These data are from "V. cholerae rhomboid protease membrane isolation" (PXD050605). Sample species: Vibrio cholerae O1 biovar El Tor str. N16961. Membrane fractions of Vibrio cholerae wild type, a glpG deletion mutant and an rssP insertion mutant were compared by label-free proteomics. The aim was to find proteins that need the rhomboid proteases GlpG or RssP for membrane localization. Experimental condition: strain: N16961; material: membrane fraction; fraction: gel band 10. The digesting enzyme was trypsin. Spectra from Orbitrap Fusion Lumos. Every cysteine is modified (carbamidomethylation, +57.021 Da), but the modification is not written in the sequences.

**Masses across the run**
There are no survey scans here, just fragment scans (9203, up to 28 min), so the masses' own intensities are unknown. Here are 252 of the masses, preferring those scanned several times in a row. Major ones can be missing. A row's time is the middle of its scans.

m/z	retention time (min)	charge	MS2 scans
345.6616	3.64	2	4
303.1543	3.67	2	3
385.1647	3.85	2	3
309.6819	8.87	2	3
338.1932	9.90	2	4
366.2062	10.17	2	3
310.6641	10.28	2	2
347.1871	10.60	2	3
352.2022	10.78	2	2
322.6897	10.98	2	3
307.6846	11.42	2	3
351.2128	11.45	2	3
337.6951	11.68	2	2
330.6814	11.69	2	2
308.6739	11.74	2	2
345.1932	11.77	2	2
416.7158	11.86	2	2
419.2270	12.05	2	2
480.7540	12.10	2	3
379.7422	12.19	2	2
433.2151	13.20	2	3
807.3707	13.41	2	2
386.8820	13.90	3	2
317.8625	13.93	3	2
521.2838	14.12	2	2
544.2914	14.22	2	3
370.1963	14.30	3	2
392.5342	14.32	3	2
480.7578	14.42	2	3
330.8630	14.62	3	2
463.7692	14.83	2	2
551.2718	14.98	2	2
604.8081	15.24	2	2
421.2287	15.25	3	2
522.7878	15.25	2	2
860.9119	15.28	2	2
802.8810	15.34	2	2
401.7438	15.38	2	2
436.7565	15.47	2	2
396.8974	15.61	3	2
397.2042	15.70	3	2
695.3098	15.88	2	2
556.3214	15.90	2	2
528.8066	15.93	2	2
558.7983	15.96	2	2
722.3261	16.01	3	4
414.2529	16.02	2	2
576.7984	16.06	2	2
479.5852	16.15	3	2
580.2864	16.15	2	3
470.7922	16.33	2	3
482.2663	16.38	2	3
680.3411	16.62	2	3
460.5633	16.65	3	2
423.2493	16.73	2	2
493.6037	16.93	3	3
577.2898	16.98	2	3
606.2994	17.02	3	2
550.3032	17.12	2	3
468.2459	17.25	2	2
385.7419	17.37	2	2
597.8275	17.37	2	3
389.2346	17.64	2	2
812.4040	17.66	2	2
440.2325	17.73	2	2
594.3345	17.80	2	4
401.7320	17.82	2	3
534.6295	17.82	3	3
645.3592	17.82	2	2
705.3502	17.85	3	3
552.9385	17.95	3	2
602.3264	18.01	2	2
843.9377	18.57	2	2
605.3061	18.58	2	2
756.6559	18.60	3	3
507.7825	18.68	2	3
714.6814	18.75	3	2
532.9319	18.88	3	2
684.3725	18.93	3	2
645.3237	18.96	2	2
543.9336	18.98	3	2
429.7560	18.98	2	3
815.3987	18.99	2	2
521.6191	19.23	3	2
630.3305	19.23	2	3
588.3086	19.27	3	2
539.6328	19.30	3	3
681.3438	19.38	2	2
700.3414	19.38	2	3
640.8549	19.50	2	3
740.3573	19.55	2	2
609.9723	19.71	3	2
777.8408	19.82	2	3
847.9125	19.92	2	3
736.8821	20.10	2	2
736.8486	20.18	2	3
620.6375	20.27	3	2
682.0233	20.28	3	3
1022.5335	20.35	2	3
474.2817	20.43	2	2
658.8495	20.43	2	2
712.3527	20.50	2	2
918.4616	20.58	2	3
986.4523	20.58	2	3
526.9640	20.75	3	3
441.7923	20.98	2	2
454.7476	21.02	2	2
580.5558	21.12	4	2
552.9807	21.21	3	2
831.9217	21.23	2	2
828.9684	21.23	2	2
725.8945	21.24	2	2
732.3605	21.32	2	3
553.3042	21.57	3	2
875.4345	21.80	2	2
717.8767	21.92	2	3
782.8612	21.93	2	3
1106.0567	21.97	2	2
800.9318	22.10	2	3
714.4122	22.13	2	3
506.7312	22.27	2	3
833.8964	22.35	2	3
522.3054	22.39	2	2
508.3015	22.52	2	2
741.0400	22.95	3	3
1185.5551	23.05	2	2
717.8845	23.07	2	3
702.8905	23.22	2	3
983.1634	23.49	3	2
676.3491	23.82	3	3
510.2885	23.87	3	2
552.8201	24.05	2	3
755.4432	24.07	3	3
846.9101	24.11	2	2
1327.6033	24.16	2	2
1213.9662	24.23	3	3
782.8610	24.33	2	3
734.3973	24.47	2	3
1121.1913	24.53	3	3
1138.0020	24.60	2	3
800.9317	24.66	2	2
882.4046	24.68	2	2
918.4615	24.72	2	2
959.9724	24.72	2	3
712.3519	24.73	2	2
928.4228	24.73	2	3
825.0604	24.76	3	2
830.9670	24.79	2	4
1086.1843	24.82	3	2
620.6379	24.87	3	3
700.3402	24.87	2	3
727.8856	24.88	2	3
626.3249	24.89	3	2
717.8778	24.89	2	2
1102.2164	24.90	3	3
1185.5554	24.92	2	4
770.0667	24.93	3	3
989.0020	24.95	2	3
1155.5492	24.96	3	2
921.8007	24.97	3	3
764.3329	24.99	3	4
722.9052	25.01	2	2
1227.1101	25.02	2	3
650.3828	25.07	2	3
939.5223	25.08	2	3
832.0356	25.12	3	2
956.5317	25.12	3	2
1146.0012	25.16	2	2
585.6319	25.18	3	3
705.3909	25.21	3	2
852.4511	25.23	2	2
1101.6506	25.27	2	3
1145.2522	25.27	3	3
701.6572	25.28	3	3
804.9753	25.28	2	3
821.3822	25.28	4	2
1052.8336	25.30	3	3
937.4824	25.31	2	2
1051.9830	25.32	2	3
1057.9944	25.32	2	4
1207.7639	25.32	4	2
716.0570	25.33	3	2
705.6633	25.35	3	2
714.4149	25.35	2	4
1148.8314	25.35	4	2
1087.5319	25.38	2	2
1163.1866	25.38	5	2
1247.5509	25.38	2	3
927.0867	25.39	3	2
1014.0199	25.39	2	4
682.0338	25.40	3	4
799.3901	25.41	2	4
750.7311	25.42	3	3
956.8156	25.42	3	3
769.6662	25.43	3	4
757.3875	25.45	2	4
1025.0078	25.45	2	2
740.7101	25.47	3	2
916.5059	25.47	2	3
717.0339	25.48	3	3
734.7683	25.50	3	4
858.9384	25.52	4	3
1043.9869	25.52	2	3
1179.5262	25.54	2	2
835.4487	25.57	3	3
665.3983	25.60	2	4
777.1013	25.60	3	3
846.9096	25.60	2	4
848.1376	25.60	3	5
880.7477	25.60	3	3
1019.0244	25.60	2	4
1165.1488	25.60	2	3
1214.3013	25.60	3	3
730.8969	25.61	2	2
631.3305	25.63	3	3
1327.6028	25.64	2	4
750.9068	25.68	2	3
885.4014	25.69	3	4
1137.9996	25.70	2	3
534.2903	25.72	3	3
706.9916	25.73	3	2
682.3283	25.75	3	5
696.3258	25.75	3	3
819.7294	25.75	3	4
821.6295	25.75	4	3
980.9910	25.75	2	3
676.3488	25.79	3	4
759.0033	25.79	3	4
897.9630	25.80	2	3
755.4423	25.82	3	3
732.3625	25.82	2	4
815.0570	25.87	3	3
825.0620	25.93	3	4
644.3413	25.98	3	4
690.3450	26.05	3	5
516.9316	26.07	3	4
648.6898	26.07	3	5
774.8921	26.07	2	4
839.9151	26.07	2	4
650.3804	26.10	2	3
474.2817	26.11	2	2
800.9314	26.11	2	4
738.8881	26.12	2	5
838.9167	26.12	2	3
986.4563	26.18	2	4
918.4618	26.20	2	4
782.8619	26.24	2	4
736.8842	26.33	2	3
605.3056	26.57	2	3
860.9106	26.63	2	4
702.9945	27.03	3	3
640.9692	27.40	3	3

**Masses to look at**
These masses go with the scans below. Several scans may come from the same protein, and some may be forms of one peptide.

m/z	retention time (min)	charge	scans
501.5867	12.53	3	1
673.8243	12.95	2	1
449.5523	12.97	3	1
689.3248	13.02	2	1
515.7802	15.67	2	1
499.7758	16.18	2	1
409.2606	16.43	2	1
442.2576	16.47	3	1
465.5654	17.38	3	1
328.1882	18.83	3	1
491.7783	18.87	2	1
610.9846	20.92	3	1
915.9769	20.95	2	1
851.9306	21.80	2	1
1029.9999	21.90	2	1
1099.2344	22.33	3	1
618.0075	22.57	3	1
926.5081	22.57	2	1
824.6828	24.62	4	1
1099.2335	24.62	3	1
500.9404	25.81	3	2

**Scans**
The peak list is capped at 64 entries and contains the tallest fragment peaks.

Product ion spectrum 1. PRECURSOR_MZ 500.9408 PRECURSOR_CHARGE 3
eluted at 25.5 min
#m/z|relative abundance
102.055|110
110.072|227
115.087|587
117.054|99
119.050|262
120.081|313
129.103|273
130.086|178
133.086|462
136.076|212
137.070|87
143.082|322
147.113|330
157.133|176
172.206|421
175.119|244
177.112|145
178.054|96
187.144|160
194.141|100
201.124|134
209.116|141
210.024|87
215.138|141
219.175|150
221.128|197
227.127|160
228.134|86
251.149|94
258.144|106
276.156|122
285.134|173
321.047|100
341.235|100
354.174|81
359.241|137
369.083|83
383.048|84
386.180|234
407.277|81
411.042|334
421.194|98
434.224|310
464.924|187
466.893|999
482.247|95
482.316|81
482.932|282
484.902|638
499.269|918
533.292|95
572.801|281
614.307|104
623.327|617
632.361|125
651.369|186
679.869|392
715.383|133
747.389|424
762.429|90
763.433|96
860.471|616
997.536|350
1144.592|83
Match: AAITFHLDVVSAEK
P(correct): 0.99
Source protein: ATP synthase epsilon chain (atpC, Q9KNH6)
Peak identities:
| m/z | ion |
|---|---|
| 102.06 | immonium E |
| 110.07 | immonium H |
| 115.09 | a2 |
| 120.08 | immonium F |
| 129.10 | y1-H2O |
| 130.09 | y1-NH3 |
| 143.08 | b2 |
| 147.11 | y1 |
| 187.14 | int(IT-CO) |
| 215.14 | int(IT) |
| 251.15 | int(HL) |
| 258.14 | y2-H2O |
| 276.16 | y2 |
| 285.13 | int(FH) |
| 386.18 | int(TFH) |
| 434.22 | y4 |
| 499.27 | y9^2 |
| 533.29 | y5 |
| 572.80 | y10^2 |
| 623.33 | y11^2 |
| 632.36 | y6 |
| 679.87 | y12^2 |
| 715.38 | y13^2 |
| 747.39 | y7 |
| 860.47 | y8 |
| 997.54 | y9 |
| 1144.59 | y10 |

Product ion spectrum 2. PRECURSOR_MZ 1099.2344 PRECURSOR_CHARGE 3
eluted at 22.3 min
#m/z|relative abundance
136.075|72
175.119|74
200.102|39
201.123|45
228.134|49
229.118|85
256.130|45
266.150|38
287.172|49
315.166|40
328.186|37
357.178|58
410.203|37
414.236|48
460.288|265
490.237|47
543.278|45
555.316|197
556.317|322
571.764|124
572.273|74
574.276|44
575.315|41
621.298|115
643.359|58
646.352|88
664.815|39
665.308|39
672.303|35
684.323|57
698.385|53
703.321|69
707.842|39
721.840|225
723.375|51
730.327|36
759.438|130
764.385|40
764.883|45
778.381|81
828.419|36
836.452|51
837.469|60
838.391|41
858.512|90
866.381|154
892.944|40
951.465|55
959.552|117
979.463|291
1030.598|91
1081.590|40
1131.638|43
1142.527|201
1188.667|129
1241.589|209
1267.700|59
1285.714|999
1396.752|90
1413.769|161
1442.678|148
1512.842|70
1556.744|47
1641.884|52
Match: LHGHEEYIYVSGGIVEVQPGTATVLADTAIR
P(correct): 0.99
Source protein: ATP synthase epsilon chain (atpC, Q9KNH6)
Peak identities:
| m/z | ion |
|---|---|
| 136.08 | immonium Y |
| 175.12 | y1 |
| 201.12 | int(TV) |
| 228.13 | int(VQ) |
| 229.12 | int(VE) |
| 256.13 | int(PGT) |
| 315.17 | y6-NH3^2 |
| 328.19 | int(VEV) |
| 357.18 | int(EVQ) |
| 460.29 | y4 |
| 490.24 | b8^2 |
| 571.76 | b9^2 |
| 574.28 | b5 |
| 575.32 | y5 |
| 621.30 | b10^2 |
| 643.36 | y13^2 |
| 646.35 | y6 |
| 664.82 | b11^2 |
| 684.32 | b12-H2O^2 |
| 698.39 | y14-H2O^2 |
| 703.32 | b6 |
| 721.84 | b13^2 |
| 759.44 | y7 |
| 778.38 | b14^2 |
| 838.39 | a7 |
| 858.51 | y8 |
| 866.38 | b7 |
| 951.47 | a8 |
| 959.55 | y9 |
| 979.46 | b8 |
| 1030.60 | y10 |
| 1131.64 | y11 |
| 1142.53 | b9 |
| 1188.67 | y12 |
| 1241.59 | b10 |
| 1267.70 | y13-H2O |
| 1285.71 | y13 |
| 1396.75 | y14-NH3 |
| 1413.77 | y14 |
| 1442.68 | b13 |
| 1512.84 | y15 |
| 1641.88 | y16 |

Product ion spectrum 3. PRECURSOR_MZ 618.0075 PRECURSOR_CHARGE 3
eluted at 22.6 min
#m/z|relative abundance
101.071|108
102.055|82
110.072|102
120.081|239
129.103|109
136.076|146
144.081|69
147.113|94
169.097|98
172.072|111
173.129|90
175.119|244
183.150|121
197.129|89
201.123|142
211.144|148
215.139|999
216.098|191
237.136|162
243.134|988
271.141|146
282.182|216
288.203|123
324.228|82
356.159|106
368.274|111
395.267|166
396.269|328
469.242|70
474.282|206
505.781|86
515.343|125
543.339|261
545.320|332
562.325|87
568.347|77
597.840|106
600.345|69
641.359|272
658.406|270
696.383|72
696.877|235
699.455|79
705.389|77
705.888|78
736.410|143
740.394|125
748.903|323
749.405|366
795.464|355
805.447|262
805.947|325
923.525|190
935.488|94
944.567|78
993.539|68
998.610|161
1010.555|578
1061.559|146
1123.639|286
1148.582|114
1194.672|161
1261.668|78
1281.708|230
Match: LELSQSALSQHLAWLR
P(correct): 0.99
Source protein: Transcriptional activator HlyU (hlyU, P52695)
Peak identities:
| m/z | ion |
|---|---|
| 101.07 | immonium Q |
| 102.06 | immonium E |
| 110.07 | immonium H |
| 173.13 | int(LS-CO) |
| 175.12 | y1 |
| 201.12 | int(LS) |
| 215.14 | a2 |
| 216.10 | int(SQ) |
| 243.13 | b2 |
| 288.20 | y2 |
| 474.28 | y3 |
| 505.78 | y8^2 |
| 545.32 | y4 |
| 562.33 | y9^2 |
| 597.84 | y10^2 |
| 641.36 | y11^2 |
| 658.41 | y5 |
| 696.38 | y12-H2O^2 |
| 696.88 | y12-NH3^2 |
| 705.39 | y12^2 |
| 705.89 | y12^2 iso1 |
| 740.39 | y13-NH3^2 |
| 748.90 | y13^2 |
| 749.41 | y13^2 iso1 |
| 795.46 | y6 |
| 805.45 | y14^2 |
| 805.95 | y14^2 iso1 |
| 923.53 | y7 |
| 1010.56 | y8 |
| 1123.64 | y9 |
| 1194.67 | y10 |
| 1281.71 | y11 |

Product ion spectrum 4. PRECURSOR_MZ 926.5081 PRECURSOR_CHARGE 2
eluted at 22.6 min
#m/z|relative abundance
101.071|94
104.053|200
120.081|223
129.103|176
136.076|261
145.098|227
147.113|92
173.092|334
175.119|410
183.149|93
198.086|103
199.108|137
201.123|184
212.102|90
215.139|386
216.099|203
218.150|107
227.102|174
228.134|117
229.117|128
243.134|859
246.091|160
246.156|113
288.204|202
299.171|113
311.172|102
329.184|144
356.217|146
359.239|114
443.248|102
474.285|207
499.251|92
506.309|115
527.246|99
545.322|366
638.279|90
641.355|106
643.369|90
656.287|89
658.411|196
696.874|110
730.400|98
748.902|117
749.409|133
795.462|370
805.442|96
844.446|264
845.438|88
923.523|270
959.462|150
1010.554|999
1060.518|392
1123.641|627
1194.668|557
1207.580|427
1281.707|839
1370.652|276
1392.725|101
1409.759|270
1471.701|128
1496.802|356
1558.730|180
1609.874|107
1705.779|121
Same neutral mass as scan 3, at another charge and at about the same time. The peaks in common include scan 3's y7, y8, y9, y10, y11, y11^2, y13^2 and y14^2.
Match: LELSQSALSQHLAWLR
P(correct): 0.99
Source protein: Transcriptional activator HlyU (hlyU, P52695)
Peak identities:
| m/z | ion |
|---|---|
| 101.07 | immonium Q |
| 175.12 | y1 |
| 198.09 | int(SQ-H2O) |
| 201.12 | int(LS) |
| 215.14 | a2 |
| 216.10 | int(SQ) |
| 243.13 | b2 |
| 288.20 | y2 |
| 311.17 | int(LSQ-H2O) |
| 329.18 | int(LSQ) |
| 356.22 | b3 |
| 443.25 | b4 |
| 474.29 | y3 |
| 545.32 | y4 |
| 641.36 | y11^2 |
| 658.41 | y5 |
| 696.87 | y12-NH3^2 |
| 748.90 | y13^2 |
| 749.41 | y13^2 iso1 |
| 795.46 | y6 |
| 805.44 | y14^2 |
| 923.52 | y7 |
| 1010.55 | y8 |
| 1123.64 | y9 |
| 1194.67 | y10 |
| 1281.71 | y11 |
| 1392.73 | y12-NH3 |
| 1409.76 | y12 |
| 1496.80 | y13 |
| 1609.87 | y14 |
Likely co-fragmented peptide: TAMNPESGGVEFSTYFTDNSHFIAR/3 at m/z 926.75, with b2 173.09, y2 246.16, y3 359.24, y4 506.31, y5 643.37, y6 730.40, y7 844.45, y9 1060.52, y10 1207.58, y11 1370.65, y12 1471.70, y13 1558.73

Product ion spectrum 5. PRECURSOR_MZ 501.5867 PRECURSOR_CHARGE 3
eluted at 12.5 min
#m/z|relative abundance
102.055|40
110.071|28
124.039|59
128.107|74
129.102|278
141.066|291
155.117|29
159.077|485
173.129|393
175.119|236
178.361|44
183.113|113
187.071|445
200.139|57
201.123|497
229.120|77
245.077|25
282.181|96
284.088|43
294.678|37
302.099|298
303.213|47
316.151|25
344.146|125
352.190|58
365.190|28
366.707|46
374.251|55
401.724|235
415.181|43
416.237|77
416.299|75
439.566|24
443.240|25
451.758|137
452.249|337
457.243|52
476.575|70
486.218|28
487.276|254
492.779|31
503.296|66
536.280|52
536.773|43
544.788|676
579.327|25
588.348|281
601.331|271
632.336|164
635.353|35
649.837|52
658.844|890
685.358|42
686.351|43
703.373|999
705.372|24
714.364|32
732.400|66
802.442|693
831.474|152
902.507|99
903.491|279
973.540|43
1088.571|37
Match: GEDLDAAKAEEAKR
P(correct): 0.99
Source protein: ATP synthase epsilon chain (atpC, Q9KNH6)
Peak identities:
| m/z | ion |
|---|---|
| 102.06 | immonium E |
| 159.08 | a2 |
| 175.12 | y1 |
| 187.07 | b2 |
| 200.14 | int(AK) |
| 201.12 | int(DL-CO) |
| 229.12 | int(DL) |
| 245.08 | int(ED) |
| 284.09 | b3-H2O |
| 302.10 | b3 |
| 303.21 | y2 |
| 344.15 | int(DLD) |
| 352.19 | y6^2 |
| 374.25 | y3 |
| 415.18 | b4 |
| 416.24 | y7^2 |
| 439.57 | y12^3 |
| 443.24 | y8-NH3^2 |
| 451.76 | y8^2 |
| 487.28 | y9^2 |
| 503.30 | y4 |
| 536.28 | y10-NH3^2 |
| 544.79 | y10^2 |
| 601.33 | y11^2 |
| 632.34 | y5 |
| 649.84 | y12-H2O^2 |
| 658.84 | y12^2 |
| 685.36 | y6-H2O |
| 686.35 | y6-NH3 |
| 703.37 | y6 |
| 714.36 | y13-H2O^2 |
| 831.47 | y7 |
| 902.51 | y8 |
| 973.54 | y9 |
| 1088.57 | y10 |

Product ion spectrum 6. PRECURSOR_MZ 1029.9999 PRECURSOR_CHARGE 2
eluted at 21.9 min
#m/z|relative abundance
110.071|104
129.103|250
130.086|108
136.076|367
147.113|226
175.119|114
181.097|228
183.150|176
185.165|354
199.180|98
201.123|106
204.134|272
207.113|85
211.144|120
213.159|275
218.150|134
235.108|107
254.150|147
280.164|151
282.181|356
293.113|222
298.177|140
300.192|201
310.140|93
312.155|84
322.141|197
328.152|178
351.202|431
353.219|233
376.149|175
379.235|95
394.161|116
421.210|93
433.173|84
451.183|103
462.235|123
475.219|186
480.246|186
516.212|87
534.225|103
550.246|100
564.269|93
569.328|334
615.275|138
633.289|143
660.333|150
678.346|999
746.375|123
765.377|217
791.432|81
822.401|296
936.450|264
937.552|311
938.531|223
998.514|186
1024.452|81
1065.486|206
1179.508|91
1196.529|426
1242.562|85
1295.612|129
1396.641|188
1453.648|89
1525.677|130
Match: ILNQHGDMDFAQAASELAK
P(correct): 0.90
Source protein: ATP synthase epsilon chain (atpC, Q9KNH6)
Peak identities:
| m/z | ion |
|---|---|
| 110.07 | immonium H |
| 129.10 | y1-H2O |
| 130.09 | y1-NH3 |
| 147.11 | y1 |
| 199.18 | a2 |
| 201.12 | y2-NH3 |
| 218.15 | y2 |
| 1024.45 | b9 |
| 1242.56 | b11 |
| 1396.64 | y13 |

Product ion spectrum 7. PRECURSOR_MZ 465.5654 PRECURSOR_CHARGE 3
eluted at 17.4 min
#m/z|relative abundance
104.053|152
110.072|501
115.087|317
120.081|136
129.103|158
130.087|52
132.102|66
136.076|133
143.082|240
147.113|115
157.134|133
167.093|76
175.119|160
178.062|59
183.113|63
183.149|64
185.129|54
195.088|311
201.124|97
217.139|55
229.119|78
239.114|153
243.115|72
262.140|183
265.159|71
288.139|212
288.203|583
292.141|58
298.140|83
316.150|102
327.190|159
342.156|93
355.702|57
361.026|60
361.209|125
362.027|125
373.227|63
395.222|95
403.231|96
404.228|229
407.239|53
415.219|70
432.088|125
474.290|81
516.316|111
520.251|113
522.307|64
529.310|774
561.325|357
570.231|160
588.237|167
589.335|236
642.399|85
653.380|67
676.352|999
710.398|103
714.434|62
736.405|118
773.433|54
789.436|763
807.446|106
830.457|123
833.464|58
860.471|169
Match: HTSFDPGHIDIR
P(correct): 0.99
Source protein: Acetyl-coenzyme A synthetase (acsA, Q9KV59)
Peak identities:
| m/z | ion |
|---|---|
| 110.07 | immonium H |
| 120.08 | immonium F |
| 175.12 | y1 |
| 239.11 | b2 |
| 288.20 | y2 |
| 292.14 | int(PGH) |
| 327.19 | y5^2 |
| 355.70 | y6^2 |
| 395.22 | y7-H2O^2 |
| 403.23 | y3 |
| 404.23 | y7^2 |
| 516.32 | y4 |
| 520.25 | int(PGHID) |
| 570.23 | b5-H2O |
| 588.24 | b5 |
| 653.38 | y5 |
| 710.40 | y6 |
| 789.44 | y7-H2O |
| 807.45 | y7 |

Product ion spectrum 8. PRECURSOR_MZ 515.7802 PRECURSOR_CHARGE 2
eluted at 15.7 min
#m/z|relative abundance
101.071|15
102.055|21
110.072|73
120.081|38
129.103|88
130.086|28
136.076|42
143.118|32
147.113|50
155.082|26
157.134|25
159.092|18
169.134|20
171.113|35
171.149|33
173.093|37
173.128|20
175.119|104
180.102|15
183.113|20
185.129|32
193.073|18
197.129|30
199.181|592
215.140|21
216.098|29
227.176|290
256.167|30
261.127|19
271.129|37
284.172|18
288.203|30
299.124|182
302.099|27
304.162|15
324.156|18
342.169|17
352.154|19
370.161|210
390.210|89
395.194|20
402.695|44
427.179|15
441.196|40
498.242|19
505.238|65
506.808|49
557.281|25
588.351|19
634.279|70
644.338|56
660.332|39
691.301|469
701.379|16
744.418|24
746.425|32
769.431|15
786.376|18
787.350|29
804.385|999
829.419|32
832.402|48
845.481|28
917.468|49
Match: LILGEDSQR
P(correct): 0.99
Source protein: Methyl-accepting chemotaxis protein (VC_1967, Q9KQN1)
Peak identities:
| m/z | ion |
|---|---|
| 101.07 | immonium Q |
| 102.06 | immonium E |
| 143.12 | int(LG-CO) |
| 171.11 | int(LG) |
| 175.12 | y1 |
| 199.18 | a2 |
| 216.10 | int(SQ) |
| 227.18 | b2 |
| 302.10 | int(GED) |
| 390.21 | y3 |
| 402.70 | y7^2 |
| 505.24 | y4 |
| 634.28 | y5 |
| 691.30 | y6 |
| 786.38 | y7-H2O |
| 804.39 | y7 |
| 917.47 | y8 |

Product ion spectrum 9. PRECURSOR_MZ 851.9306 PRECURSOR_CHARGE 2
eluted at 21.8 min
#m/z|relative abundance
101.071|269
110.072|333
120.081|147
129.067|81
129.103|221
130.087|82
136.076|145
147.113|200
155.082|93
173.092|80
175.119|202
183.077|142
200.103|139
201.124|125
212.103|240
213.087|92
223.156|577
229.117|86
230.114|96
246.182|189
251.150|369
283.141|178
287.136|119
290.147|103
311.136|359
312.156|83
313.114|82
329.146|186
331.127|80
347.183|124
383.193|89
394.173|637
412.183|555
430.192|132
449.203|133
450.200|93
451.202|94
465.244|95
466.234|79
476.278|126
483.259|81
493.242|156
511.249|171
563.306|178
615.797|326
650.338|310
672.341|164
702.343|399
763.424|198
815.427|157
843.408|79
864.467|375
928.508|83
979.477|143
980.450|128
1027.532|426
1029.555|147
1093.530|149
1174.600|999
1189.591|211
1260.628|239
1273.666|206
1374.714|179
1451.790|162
Match: EAQTVFYTLSSTEVK
P(correct): 0.99
Source protein: Transcriptional activator HlyU (hlyU, P52695)
Peak identities:
| m/z | ion |
|---|---|
| 101.07 | immonium Q |
| 120.08 | immonium F |
| 129.10 | y1-H2O |
| 130.09 | y1-NH3 |
| 136.08 | immonium Y |
| 147.11 | y1 |
| 173.09 | a2 |
| 183.08 | b2-H2O |
| 200.10 | int(AQ) |
| 201.12 | int(TV) |
| 212.10 | int(QT-H2O) |
| 229.12 | int(EV) |
| 230.11 | int(QT) |
| 246.18 | y2 |
| 311.14 | b3-H2O |
| 329.15 | b3 |
| 412.18 | b4-H2O |
| 430.19 | b4 |
| 476.28 | y4 |
| 511.25 | b5-H2O |
| 563.31 | y5 |
| 650.34 | y6 |
| 763.42 | y7 |
| 843.41 | precursor-NH3^2 |
| 864.47 | y8 |
| 1027.53 | y9 |
| 1174.60 | y10 |
| 1273.67 | y11 |
| 1374.71 | y12 |

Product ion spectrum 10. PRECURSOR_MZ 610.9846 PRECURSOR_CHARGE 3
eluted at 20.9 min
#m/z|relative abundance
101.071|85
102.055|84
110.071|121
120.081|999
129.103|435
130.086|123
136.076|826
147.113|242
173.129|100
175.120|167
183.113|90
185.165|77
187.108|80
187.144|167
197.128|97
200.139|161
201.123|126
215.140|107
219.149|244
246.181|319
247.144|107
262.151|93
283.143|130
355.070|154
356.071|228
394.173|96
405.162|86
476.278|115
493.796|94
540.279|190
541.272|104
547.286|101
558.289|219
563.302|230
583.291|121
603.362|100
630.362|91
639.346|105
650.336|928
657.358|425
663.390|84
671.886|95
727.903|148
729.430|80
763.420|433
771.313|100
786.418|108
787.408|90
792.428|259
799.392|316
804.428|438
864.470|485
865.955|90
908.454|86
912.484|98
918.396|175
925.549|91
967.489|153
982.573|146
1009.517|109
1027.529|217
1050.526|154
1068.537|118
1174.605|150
Against scan 9, this peptide measures about 128.09 Da heavier. Recurring here: that scan's y2, y4, y5, y6, y7, y8, y9 and y10. Moved by the same mass: scan 9's b4 to 558.29 (b5 here).
Match: KEAQTVFYTLSSTEVK
P(correct): 0.90
Source protein: Transcriptional activator HlyU (hlyU, P52695)
Peak identities:
| m/z | ion |
|---|---|
| 101.07 | immonium Q |
| 102.06 | immonium E |
| 120.08 | immonium F |
| 129.10 | y1-H2O |
| 130.09 | y1-NH3 |
| 136.08 | immonium Y |
| 147.11 | y1 |
| 173.13 | int(TV-CO) |
| 183.11 | int(TV-H2O) |
| 187.14 | int(TL-CO) |
| 197.13 | int(TL-H2O) |
| 201.12 | int(TV) |
| 215.14 | int(TL) |
| 219.15 | int(VF-CO) |
| 246.18 | y2 |
| 247.14 | int(VF) |
| 405.16 | int(SSTE) |
| 476.28 | y4 |
| 540.28 | b5-H2O |
| 558.29 | b5 |
| 563.30 | y5 |
| 639.35 | b6-H2O |
| 650.34 | y6 |
| 657.36 | b6 |
| 763.42 | y7 |
| 786.42 | b7-H2O |
| 787.41 | y14^2 |
| 804.43 | b7 |
| 864.47 | y8 |
| 967.49 | b8 |
| 1009.52 | y9-H2O |
| 1027.53 | y9 |
| 1050.53 | b9-H2O |
| 1068.54 | b9 |
| 1174.61 | y10 |

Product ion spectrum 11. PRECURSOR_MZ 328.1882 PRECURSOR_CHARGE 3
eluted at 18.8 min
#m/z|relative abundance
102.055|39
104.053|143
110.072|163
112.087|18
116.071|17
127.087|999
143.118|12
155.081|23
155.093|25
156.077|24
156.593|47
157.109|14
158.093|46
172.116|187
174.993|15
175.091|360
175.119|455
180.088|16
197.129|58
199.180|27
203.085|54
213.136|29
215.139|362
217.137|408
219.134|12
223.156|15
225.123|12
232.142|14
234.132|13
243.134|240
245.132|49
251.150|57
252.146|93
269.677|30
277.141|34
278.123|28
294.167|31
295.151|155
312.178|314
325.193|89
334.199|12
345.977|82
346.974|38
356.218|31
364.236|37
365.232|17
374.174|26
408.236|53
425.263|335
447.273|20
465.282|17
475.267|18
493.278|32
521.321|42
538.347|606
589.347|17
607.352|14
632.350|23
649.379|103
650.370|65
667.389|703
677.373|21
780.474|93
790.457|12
Match: AMIELLHR
P(correct): 0.99
Source protein: Transcriptional activator HlyU (hlyU, P52695)
Peak identities:
| m/z | ion |
|---|---|
| 102.06 | immonium E |
| 104.05 | immonium M |
| 110.07 | immonium H |
| 112.09 | immonium R-NH3 |
| 156.59 | y2^2 |
| 157.11 | y1-H2O |
| 158.09 | y1-NH3 |
| 175.09 | a2 |
| 175.12 | y1 |
| 203.09 | b2 |
| 213.14 | y3^2 |
| 215.14 | int(IE-CO) |
| 217.14 | int(MI-CO) |
| 223.16 | int(LH-CO) |
| 225.12 | int(IE-H2O) |
| 243.13 | int(IE) |
| 245.13 | int(MI) |
| 251.15 | int(LH) |
| 269.68 | y4^2 |
| 294.17 | y2-H2O |
| 295.15 | y2-NH3 |
| 312.18 | y2 |
| 325.19 | y5-H2O^2 |
| 334.20 | y5^2 |
| 356.22 | int(IEL) |
| 364.24 | int(LLH) |
| 374.17 | int(MIE) |
| 408.24 | y3-NH3 |
| 425.26 | y3 |
| 493.28 | int(ELLH) |
| 521.32 | y4-NH3 |
| 538.35 | y4 |
| 649.38 | y5-H2O |
| 650.37 | y5-NH3 |
| 667.39 | y5 |
| 780.47 | y6 |

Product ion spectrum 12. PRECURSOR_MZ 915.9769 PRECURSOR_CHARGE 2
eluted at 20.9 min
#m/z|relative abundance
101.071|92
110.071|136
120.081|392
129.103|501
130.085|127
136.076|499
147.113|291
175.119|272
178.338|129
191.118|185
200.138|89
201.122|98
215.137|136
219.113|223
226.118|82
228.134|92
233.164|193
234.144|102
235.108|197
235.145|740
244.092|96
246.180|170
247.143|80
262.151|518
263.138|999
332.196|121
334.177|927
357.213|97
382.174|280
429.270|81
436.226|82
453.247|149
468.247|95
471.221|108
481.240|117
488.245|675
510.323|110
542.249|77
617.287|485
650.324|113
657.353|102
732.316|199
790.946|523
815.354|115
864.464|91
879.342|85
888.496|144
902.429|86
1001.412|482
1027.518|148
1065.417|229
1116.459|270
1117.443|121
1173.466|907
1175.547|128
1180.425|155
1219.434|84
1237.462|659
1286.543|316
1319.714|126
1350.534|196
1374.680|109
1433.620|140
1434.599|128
The same neutral mass as scan 10, in a different charge state and at about the same time. The peaks in common include that scan's b6, y1, y2, y6, y8 and y9.
Match: KEAQTVFYTLSSTEVK
P(correct): 0.90
Source protein: Transcriptional activator HlyU (hlyU, P52695)
Peak identities:
| m/z | ion |
|---|---|
| 101.07 | immonium Q |
| 120.08 | immonium F |
| 129.10 | y1-H2O |
| 130.09 | y1-NH3 |
| 136.08 | immonium Y |
| 147.11 | y1 |
| 246.18 | y2 |
| 357.21 | y3-H2O |
| 650.32 | y6 |
| 657.35 | b6 |
| 864.46 | y8 |
| 1027.52 | y9 |
Likely co-fragmented peptide: VYAFLGDGEM(+15.99)DEPESR/2 at m/z 915.90, with y1 175.12, y2 262.15, b2 263.14, b3 334.18, b4 481.24, y4 488.25, y5 617.29, y6 732.32, y7 879.34, y9 1065.42, y11 1237.46, y12 1350.53

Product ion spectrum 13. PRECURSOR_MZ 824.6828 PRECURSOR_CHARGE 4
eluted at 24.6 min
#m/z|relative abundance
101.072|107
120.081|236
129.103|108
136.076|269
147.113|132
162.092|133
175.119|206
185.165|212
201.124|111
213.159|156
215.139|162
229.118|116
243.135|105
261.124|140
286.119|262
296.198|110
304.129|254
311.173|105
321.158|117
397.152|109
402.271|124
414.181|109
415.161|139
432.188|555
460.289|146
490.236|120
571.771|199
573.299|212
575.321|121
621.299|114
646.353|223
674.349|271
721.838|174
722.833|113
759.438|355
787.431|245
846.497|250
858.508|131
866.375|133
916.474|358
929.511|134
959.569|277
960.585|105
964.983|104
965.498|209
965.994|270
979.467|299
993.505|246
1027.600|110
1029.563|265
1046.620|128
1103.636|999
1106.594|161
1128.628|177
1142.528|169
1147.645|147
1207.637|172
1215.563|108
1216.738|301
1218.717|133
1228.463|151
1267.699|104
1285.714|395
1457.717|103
The same neutral mass as scan 2, in a different charge state, but 2 min later. The peaks in common include scan 2's b13^2, y1, y4, y5, y6, y7, y8 and y13.
Match: LHGHEEYIYVSGGIVEVQPGTATVLADTAIR
P(correct): 0.90
Source protein: ATP synthase epsilon chain (atpC, Q9KNH6)
Peak identities:
| m/z | ion |
|---|---|
| 101.07 | immonium Q |
| 136.08 | immonium Y |
| 175.12 | y1 |
| 460.29 | y4 |
| 490.24 | b8^2 |
| 571.77 | b9^2 |
| 575.32 | y5 |
| 621.30 | b10^2 |
| 646.35 | y6 |
| 721.84 | b13^2 |
| 759.44 | y7 |
| 858.51 | y8 |
| 866.38 | b7 |
| 979.47 | b8 |
| 1142.53 | b9 |
| 1267.70 | y13-H2O |
| 1285.71 | y13 |
Likely co-fragmented peptide: HSIM(+15.99)ENQMDGSVVLEITAETPR/3 at m/z 825.06, with y5 573.30, y6 674.35, y7 787.43, y8 916.47, y9 1029.56, y10 1128.63

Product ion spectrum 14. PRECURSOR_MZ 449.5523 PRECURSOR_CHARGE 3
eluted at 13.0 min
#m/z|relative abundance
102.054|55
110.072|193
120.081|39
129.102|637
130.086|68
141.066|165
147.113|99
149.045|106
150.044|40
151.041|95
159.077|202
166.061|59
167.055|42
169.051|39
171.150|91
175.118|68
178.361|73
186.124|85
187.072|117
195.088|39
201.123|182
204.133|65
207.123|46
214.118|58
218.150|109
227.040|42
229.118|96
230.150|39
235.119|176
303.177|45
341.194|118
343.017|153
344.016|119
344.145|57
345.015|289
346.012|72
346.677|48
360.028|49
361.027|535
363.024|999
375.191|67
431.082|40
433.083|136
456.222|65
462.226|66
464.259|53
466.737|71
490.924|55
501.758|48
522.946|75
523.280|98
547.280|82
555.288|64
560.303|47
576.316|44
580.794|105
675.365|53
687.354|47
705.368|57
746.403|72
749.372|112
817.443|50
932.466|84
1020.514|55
Relative to scan 5, this peptide measures about 156.10 Da lighter. The peaks in common include scan 5's b2. Moved by the same mass: that scan's y2 to 147.11 (y1 here), y3 to 218.15 (y2 here), y6 to 547.28 (y5 here), y7 to 675.37 (y6 here), y8 to 746.40 (y7 here).
Match: GEDLDAAKAEEAK
P(correct): 0.99
Source protein: ATP synthase epsilon chain (atpC, Q9KNH6)
Peak identities:
| m/z | ion |
|---|---|
| 102.05 | immonium E |
| 129.10 | y1-H2O |
| 130.09 | y1-NH3 |
| 147.11 | y1 |
| 159.08 | a2 |
| 187.07 | b2 |
| 201.12 | y2-NH3 |
| 218.15 | y2 |
| 466.74 | y9^2 |
| 523.28 | y10^2 |
| 547.28 | y5 |
| 580.79 | y11^2 |
| 675.37 | y6 |
| 746.40 | y7 |
| 817.44 | y8 |
| 932.47 | y9 |
Likely co-fragmented peptide: TKPHVNVGTIGHVDHGK/4 at m/z 449.74, with y2 204.13, b2 230.15, y3 341.19, y4 456.22, b4 464.26, y5 555.29, y7 749.37

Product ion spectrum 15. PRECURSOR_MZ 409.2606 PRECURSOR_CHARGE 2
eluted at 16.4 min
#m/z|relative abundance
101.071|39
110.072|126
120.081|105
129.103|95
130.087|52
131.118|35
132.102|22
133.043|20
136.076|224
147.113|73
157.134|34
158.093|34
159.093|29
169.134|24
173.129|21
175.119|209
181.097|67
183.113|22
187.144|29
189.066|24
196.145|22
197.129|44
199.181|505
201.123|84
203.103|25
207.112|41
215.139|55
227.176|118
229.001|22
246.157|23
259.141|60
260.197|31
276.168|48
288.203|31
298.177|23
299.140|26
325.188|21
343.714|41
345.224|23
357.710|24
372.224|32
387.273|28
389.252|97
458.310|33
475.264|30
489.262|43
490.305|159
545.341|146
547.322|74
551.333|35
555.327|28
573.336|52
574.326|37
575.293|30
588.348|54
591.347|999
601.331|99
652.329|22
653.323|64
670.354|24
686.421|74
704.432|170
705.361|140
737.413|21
Match: LLTTLTR
P(correct): 0.99
Source protein: ABC transporter, ATP-binding protein (VC_1630, Q9KRL0)
Peak identities:
| m/z | ion |
|---|---|
| 158.09 | y1-NH3 |
| 175.12 | y1 |
| 187.14 | int(LT-CO) |
| 197.13 | int(LT-H2O) |
| 199.18 | a2 |
| 203.10 | int(TT) |
| 215.14 | int(LT) |
| 227.18 | b2 |
| 259.14 | y2-NH3 |
| 276.17 | y2 |
| 343.71 | y6-H2O^2 |
| 372.22 | y3-NH3 |
| 389.25 | y3 |
| 490.31 | y4 |
| 573.34 | y5-H2O |
| 574.33 | y5-NH3 |
| 591.35 | y5 |
| 686.42 | y6-H2O |
| 704.43 | y6 |

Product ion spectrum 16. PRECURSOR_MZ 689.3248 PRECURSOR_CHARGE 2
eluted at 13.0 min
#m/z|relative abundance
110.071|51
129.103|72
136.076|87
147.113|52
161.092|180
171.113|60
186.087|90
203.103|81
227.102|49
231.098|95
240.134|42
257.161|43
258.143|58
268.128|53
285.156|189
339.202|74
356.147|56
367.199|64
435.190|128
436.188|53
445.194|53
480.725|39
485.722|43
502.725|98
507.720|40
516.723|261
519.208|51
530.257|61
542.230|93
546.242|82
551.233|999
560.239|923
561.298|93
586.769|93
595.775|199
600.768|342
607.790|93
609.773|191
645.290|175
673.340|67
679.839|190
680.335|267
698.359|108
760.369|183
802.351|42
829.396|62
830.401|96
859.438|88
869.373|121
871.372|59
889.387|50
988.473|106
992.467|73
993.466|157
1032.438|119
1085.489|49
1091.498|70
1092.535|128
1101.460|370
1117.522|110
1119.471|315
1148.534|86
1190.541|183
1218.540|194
Match: YPEEVSGGQQQR
P(correct): 0.90
Source protein: ABC transporter, ATP-binding protein (VC_1630, Q9KRL0)
Peak identities:
| m/z | ion |
|---|---|
| 136.08 | immonium Y |
| 519.21 | b4 |
| 607.79 | y11^2 |
| 673.34 | y6 |
| 760.37 | y7 |
| 859.44 | y8 |
| 988.47 | y9 |
| 1117.52 | y10 |
Likely co-fragmented peptide: QGVVYMHSAQQK/2 at m/z 688.34, with y1 147.11, b2 186.09, b3 285.16, y5 561.30, y6 698.36, y7 829.40, y8 992.47

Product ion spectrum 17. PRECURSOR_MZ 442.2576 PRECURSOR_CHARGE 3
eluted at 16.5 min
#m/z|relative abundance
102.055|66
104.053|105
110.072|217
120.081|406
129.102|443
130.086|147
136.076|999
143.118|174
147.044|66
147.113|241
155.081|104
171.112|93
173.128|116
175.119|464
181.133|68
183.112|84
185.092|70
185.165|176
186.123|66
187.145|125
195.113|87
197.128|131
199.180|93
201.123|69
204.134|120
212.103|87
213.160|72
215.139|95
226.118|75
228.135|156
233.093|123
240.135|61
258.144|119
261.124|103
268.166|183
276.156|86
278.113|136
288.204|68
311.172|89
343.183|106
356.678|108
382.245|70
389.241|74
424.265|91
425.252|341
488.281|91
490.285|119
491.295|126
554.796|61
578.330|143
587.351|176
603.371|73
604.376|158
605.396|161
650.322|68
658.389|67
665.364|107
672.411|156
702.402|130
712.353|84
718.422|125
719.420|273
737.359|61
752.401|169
Match: unknown

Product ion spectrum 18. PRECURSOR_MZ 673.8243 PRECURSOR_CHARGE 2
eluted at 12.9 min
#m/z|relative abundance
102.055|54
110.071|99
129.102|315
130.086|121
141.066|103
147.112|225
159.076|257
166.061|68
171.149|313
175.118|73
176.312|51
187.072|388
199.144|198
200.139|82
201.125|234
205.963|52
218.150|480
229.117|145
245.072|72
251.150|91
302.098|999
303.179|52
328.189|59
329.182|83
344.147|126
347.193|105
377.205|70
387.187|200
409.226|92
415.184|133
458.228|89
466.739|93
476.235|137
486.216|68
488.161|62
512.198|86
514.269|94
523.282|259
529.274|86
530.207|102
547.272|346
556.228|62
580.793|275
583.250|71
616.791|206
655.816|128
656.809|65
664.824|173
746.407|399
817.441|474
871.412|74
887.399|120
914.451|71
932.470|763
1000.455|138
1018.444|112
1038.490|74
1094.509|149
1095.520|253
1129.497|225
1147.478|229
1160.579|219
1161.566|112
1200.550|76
The same neutral mass as scan 14, in a different charge state and at about the same time. Shared peaks include scan 14's y2, y5, y7, y8, y9, y9^2, y10^2 and y11^2.
Match: GEDLDAAKAEEAK
P(correct): 0.99
Source protein: ATP synthase epsilon chain (atpC, Q9KNH6)
Peak identities:
| m/z | ion |
|---|---|
| 102.06 | immonium E |
| 129.10 | y1-H2O |
| 130.09 | y1-NH3 |
| 147.11 | y1 |
| 159.08 | a2 |
| 187.07 | b2 |
| 200.14 | y2-H2O |
| 201.13 | y2-NH3 |
| 218.15 | y2 |
| 229.12 | int(DL) |
| 302.10 | b3 |
| 329.18 | y3-H2O |
| 344.15 | int(DLD) |
| 347.19 | y3 |
| 387.19 | a4 |
| 409.23 | y8^2 |
| 415.18 | b4 |
| 458.23 | y4-H2O |
| 466.74 | y9^2 |
| 476.24 | y4 |
| 512.20 | b5-H2O |
| 514.27 | y10-H2O^2 |
| 523.28 | y10^2 |
| 530.21 | b5 |
| 547.27 | y5 |
| 580.79 | y11^2 |
| 664.82 | precursor-H2O^2 |
| 746.41 | y7 |
| 817.44 | y8 |
| 871.41 | b9 |
| 914.45 | y9-H2O |
| 932.47 | y9 |
| 1000.46 | b10 |
| 1129.50 | b11 |
| 1160.58 | y11 |
| 1200.55 | b12 |

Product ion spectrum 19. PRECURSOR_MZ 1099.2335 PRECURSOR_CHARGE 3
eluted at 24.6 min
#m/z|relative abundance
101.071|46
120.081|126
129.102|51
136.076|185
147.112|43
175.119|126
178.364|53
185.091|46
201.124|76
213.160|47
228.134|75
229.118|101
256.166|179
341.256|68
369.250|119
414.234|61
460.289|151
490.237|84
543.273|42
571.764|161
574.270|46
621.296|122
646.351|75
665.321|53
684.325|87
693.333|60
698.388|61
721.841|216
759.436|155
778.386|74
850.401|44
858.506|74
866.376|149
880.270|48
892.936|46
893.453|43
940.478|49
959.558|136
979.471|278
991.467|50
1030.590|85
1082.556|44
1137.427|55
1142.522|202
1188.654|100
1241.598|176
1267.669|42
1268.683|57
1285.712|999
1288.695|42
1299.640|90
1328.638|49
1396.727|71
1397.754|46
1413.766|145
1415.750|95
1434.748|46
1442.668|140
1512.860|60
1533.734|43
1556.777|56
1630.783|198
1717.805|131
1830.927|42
Same precursor as scan 2, but 2 min later. Shared peaks include that scan's y7, y8, y9, y10, y12, y13, y14 and y15.
Match: LHGHEEYIYVSGGIVEVQPGTATVLADTAIR
P(correct): 0.99
Source protein: ATP synthase epsilon chain (atpC, Q9KNH6)
Peak identities:
| m/z | ion |
|---|---|
| 101.07 | immonium Q |
| 136.08 | immonium Y |
| 175.12 | y1 |
| 201.12 | int(TV) |
| 213.16 | int(IV) |
| 228.13 | int(VQ) |
| 229.12 | int(VE) |
| 460.29 | y4 |
| 490.24 | b8^2 |
| 571.76 | b9^2 |
| 574.27 | b5 |
| 621.30 | b10^2 |
| 646.35 | y6 |
| 684.33 | b12-H2O^2 |
| 693.33 | b12^2 |
| 698.39 | y14-H2O^2 |
| 721.84 | b13^2 |
| 759.44 | y7 |
| 778.39 | b14^2 |
| 858.51 | y8 |
| 866.38 | b7 |
| 959.56 | y9 |
| 979.47 | b8 |
| 1030.59 | y10 |
| 1142.52 | b9 |
| 1188.65 | y12 |
| 1241.60 | b10 |
| 1268.68 | y13-NH3 |
| 1285.71 | y13 |
| 1288.70 | y25-NH3^2 |
| 1328.64 | b11 |
| 1396.73 | y14-NH3 |
| 1413.77 | y14 |
| 1442.67 | b13 |
| 1512.86 | y15 |

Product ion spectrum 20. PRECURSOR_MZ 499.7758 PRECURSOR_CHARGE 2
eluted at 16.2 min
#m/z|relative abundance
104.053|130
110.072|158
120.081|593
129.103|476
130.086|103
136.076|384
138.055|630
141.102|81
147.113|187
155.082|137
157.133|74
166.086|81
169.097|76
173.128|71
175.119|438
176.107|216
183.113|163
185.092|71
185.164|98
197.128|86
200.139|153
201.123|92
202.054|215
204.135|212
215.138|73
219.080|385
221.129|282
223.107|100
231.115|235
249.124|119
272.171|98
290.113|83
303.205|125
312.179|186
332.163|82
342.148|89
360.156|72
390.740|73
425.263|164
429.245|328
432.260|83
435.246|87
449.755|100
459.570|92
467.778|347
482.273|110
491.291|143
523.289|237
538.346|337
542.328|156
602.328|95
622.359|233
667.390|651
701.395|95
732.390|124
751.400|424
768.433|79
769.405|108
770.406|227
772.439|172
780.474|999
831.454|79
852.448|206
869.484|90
Against scan 11, the neutral mass is about 15.99 Da heavier. Recurring here: scan 11's y1, y2, y3, y4, y5 and y6. Shifted by that mass: that scan's b2 to 219.08.
Match: AM(+15.99)IELLHR
P(correct): 0.99
Source protein: Transcriptional activator HlyU (hlyU, P52695)
Peak identities:
| m/z | ion |
|---|---|
| 104.05 | immonium M |
| 110.07 | immonium H |
| 155.08 | b2-CH4SO |
| 175.12 | y1 |
| 219.08 | b2 |
| 312.18 | y2 |
| 332.16 | b3 |
| 390.74 | y6^2 |
| 425.26 | y3 |
| 467.78 | precursor-CH4SO^2 |
| 538.35 | y4 |
| 667.39 | y5 |
| 780.47 | y6 |
Likely co-fragmented peptide: FTEVGYVGK/2 at m/z 500.26, with y1 147.11, y2 204.14, b2 249.12, y3 303.21, y5 523.29, y6 622.36, y7 751.40, y8 852.45

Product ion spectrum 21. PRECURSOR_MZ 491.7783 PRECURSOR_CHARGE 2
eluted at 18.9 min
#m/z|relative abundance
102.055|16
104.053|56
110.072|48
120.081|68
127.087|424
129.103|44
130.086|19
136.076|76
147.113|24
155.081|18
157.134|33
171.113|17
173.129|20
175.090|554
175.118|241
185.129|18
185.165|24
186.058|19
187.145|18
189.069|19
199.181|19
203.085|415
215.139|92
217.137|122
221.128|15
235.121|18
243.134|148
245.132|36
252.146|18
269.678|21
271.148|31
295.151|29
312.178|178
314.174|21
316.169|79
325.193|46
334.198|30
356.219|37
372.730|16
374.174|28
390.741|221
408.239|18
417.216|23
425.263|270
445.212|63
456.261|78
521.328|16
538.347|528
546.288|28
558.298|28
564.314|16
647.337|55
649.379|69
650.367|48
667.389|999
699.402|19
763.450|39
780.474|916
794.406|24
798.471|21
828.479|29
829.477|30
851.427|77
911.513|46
Same neutral mass as scan 11, in a different charge state and at about the same time. Shared peaks include that scan's y1, y2, y3, y4, y4^2, y5, y5^2 and y6.
Match: AMIELLHR
P(correct): 0.99
Source protein: Transcriptional activator HlyU (hlyU, P52695)
Peak identities:
| m/z | ion |
|---|---|
| 102.06 | immonium E |
| 104.05 | immonium M |
| 110.07 | immonium H |
| 175.09 | a2 |
| 175.12 | y1 |
| 203.09 | b2 |
| 215.14 | int(IE-CO) |
| 217.14 | int(MI-CO) |
| 243.13 | int(IE) |
| 245.13 | int(MI) |
| 269.68 | y4^2 |
| 295.15 | y2-NH3 |
| 312.18 | y2 |
| 316.17 | b3 |
| 325.19 | y5-H2O^2 |
| 334.20 | y5^2 |
| 356.22 | int(IEL) |
| 374.17 | int(MIE) |
| 390.74 | y6^2 |
| 408.24 | y3-NH3 |
| 417.22 | a4 |
| 425.26 | y3 |
| 445.21 | b4 |
| 456.26 | y7^2 |
| 538.35 | y4 |
| 558.30 | b5 |
| 649.38 | y5-H2O |
| 650.37 | y5-NH3 |
| 667.39 | y5 |
| 763.45 | y6-NH3 |
| 780.47 | y6 |
| 911.51 | y7 |

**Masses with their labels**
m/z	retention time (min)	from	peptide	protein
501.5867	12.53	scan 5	GEDLDAAKAEEAKR	atpC
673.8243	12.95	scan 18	GEDLDAAKAEEAK	atpC
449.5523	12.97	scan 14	GEDLDAAKAEEAK	atpC
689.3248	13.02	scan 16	YPEEVSGGQQQR	ABC transporter, ATP-binding protein (Q9KRL0)
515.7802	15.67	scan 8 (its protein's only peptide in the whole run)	LILGEDSQR	Methyl-accepting chemotaxis protein (Q9KQN1) (rests on one peptide)
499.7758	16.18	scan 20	AM(+15.99)IELLHR	hlyU
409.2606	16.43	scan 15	LLTTLTR	ABC transporter, ATP-binding protein (Q9KRL0)
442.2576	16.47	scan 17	unknown	-
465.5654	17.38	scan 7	HTSFDPGHIDIR	acsA
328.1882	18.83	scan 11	AMIELLHR	hlyU
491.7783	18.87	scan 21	AMIELLHR	hlyU
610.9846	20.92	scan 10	KEAQTVFYTLSSTEVK	hlyU
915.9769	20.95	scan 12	KEAQTVFYTLSSTEVK	hlyU
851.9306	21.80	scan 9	EAQTVFYTLSSTEVK	hlyU
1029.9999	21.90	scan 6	ILNQHGDMDFAQAASELAK	atpC
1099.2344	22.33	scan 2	LHGHEEYIYVSGGIVEVQPGTATVLADTAIR	atpC
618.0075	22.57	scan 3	LELSQSALSQHLAWLR	hlyU
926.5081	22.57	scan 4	LELSQSALSQHLAWLR	hlyU
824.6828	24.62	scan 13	LHGHEEYIYVSGGIVEVQPGTATVLADTAIR	atpC
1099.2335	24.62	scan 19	LHGHEEYIYVSGGIVEVQPGTATVLADTAIR	atpC
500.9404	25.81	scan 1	AAITFHLDVVSAEK	atpC

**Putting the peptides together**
- Scans 1, 2, 5, 6, 13, 14, 18 and 19: 5 peptides of ATP synthase epsilon chain (atpC, Q9KNH6). These scans cover residues 2-15, 57-101 and 107-125 of its 140 residues.
- Scans 3, 4, 9, 10, 11, 12, 20 and 21: 4 peptides of Transcriptional activator HlyU (hlyU, P52695). These scans cover residues 54-69 and 78-101 of its 108 residues.
- Scans 15 and 16: 2 peptides of ABC transporter, ATP-binding protein (VC_1630, Q9KRL0). These scans cover residues 140-151 and 185-191 of its 227 residues.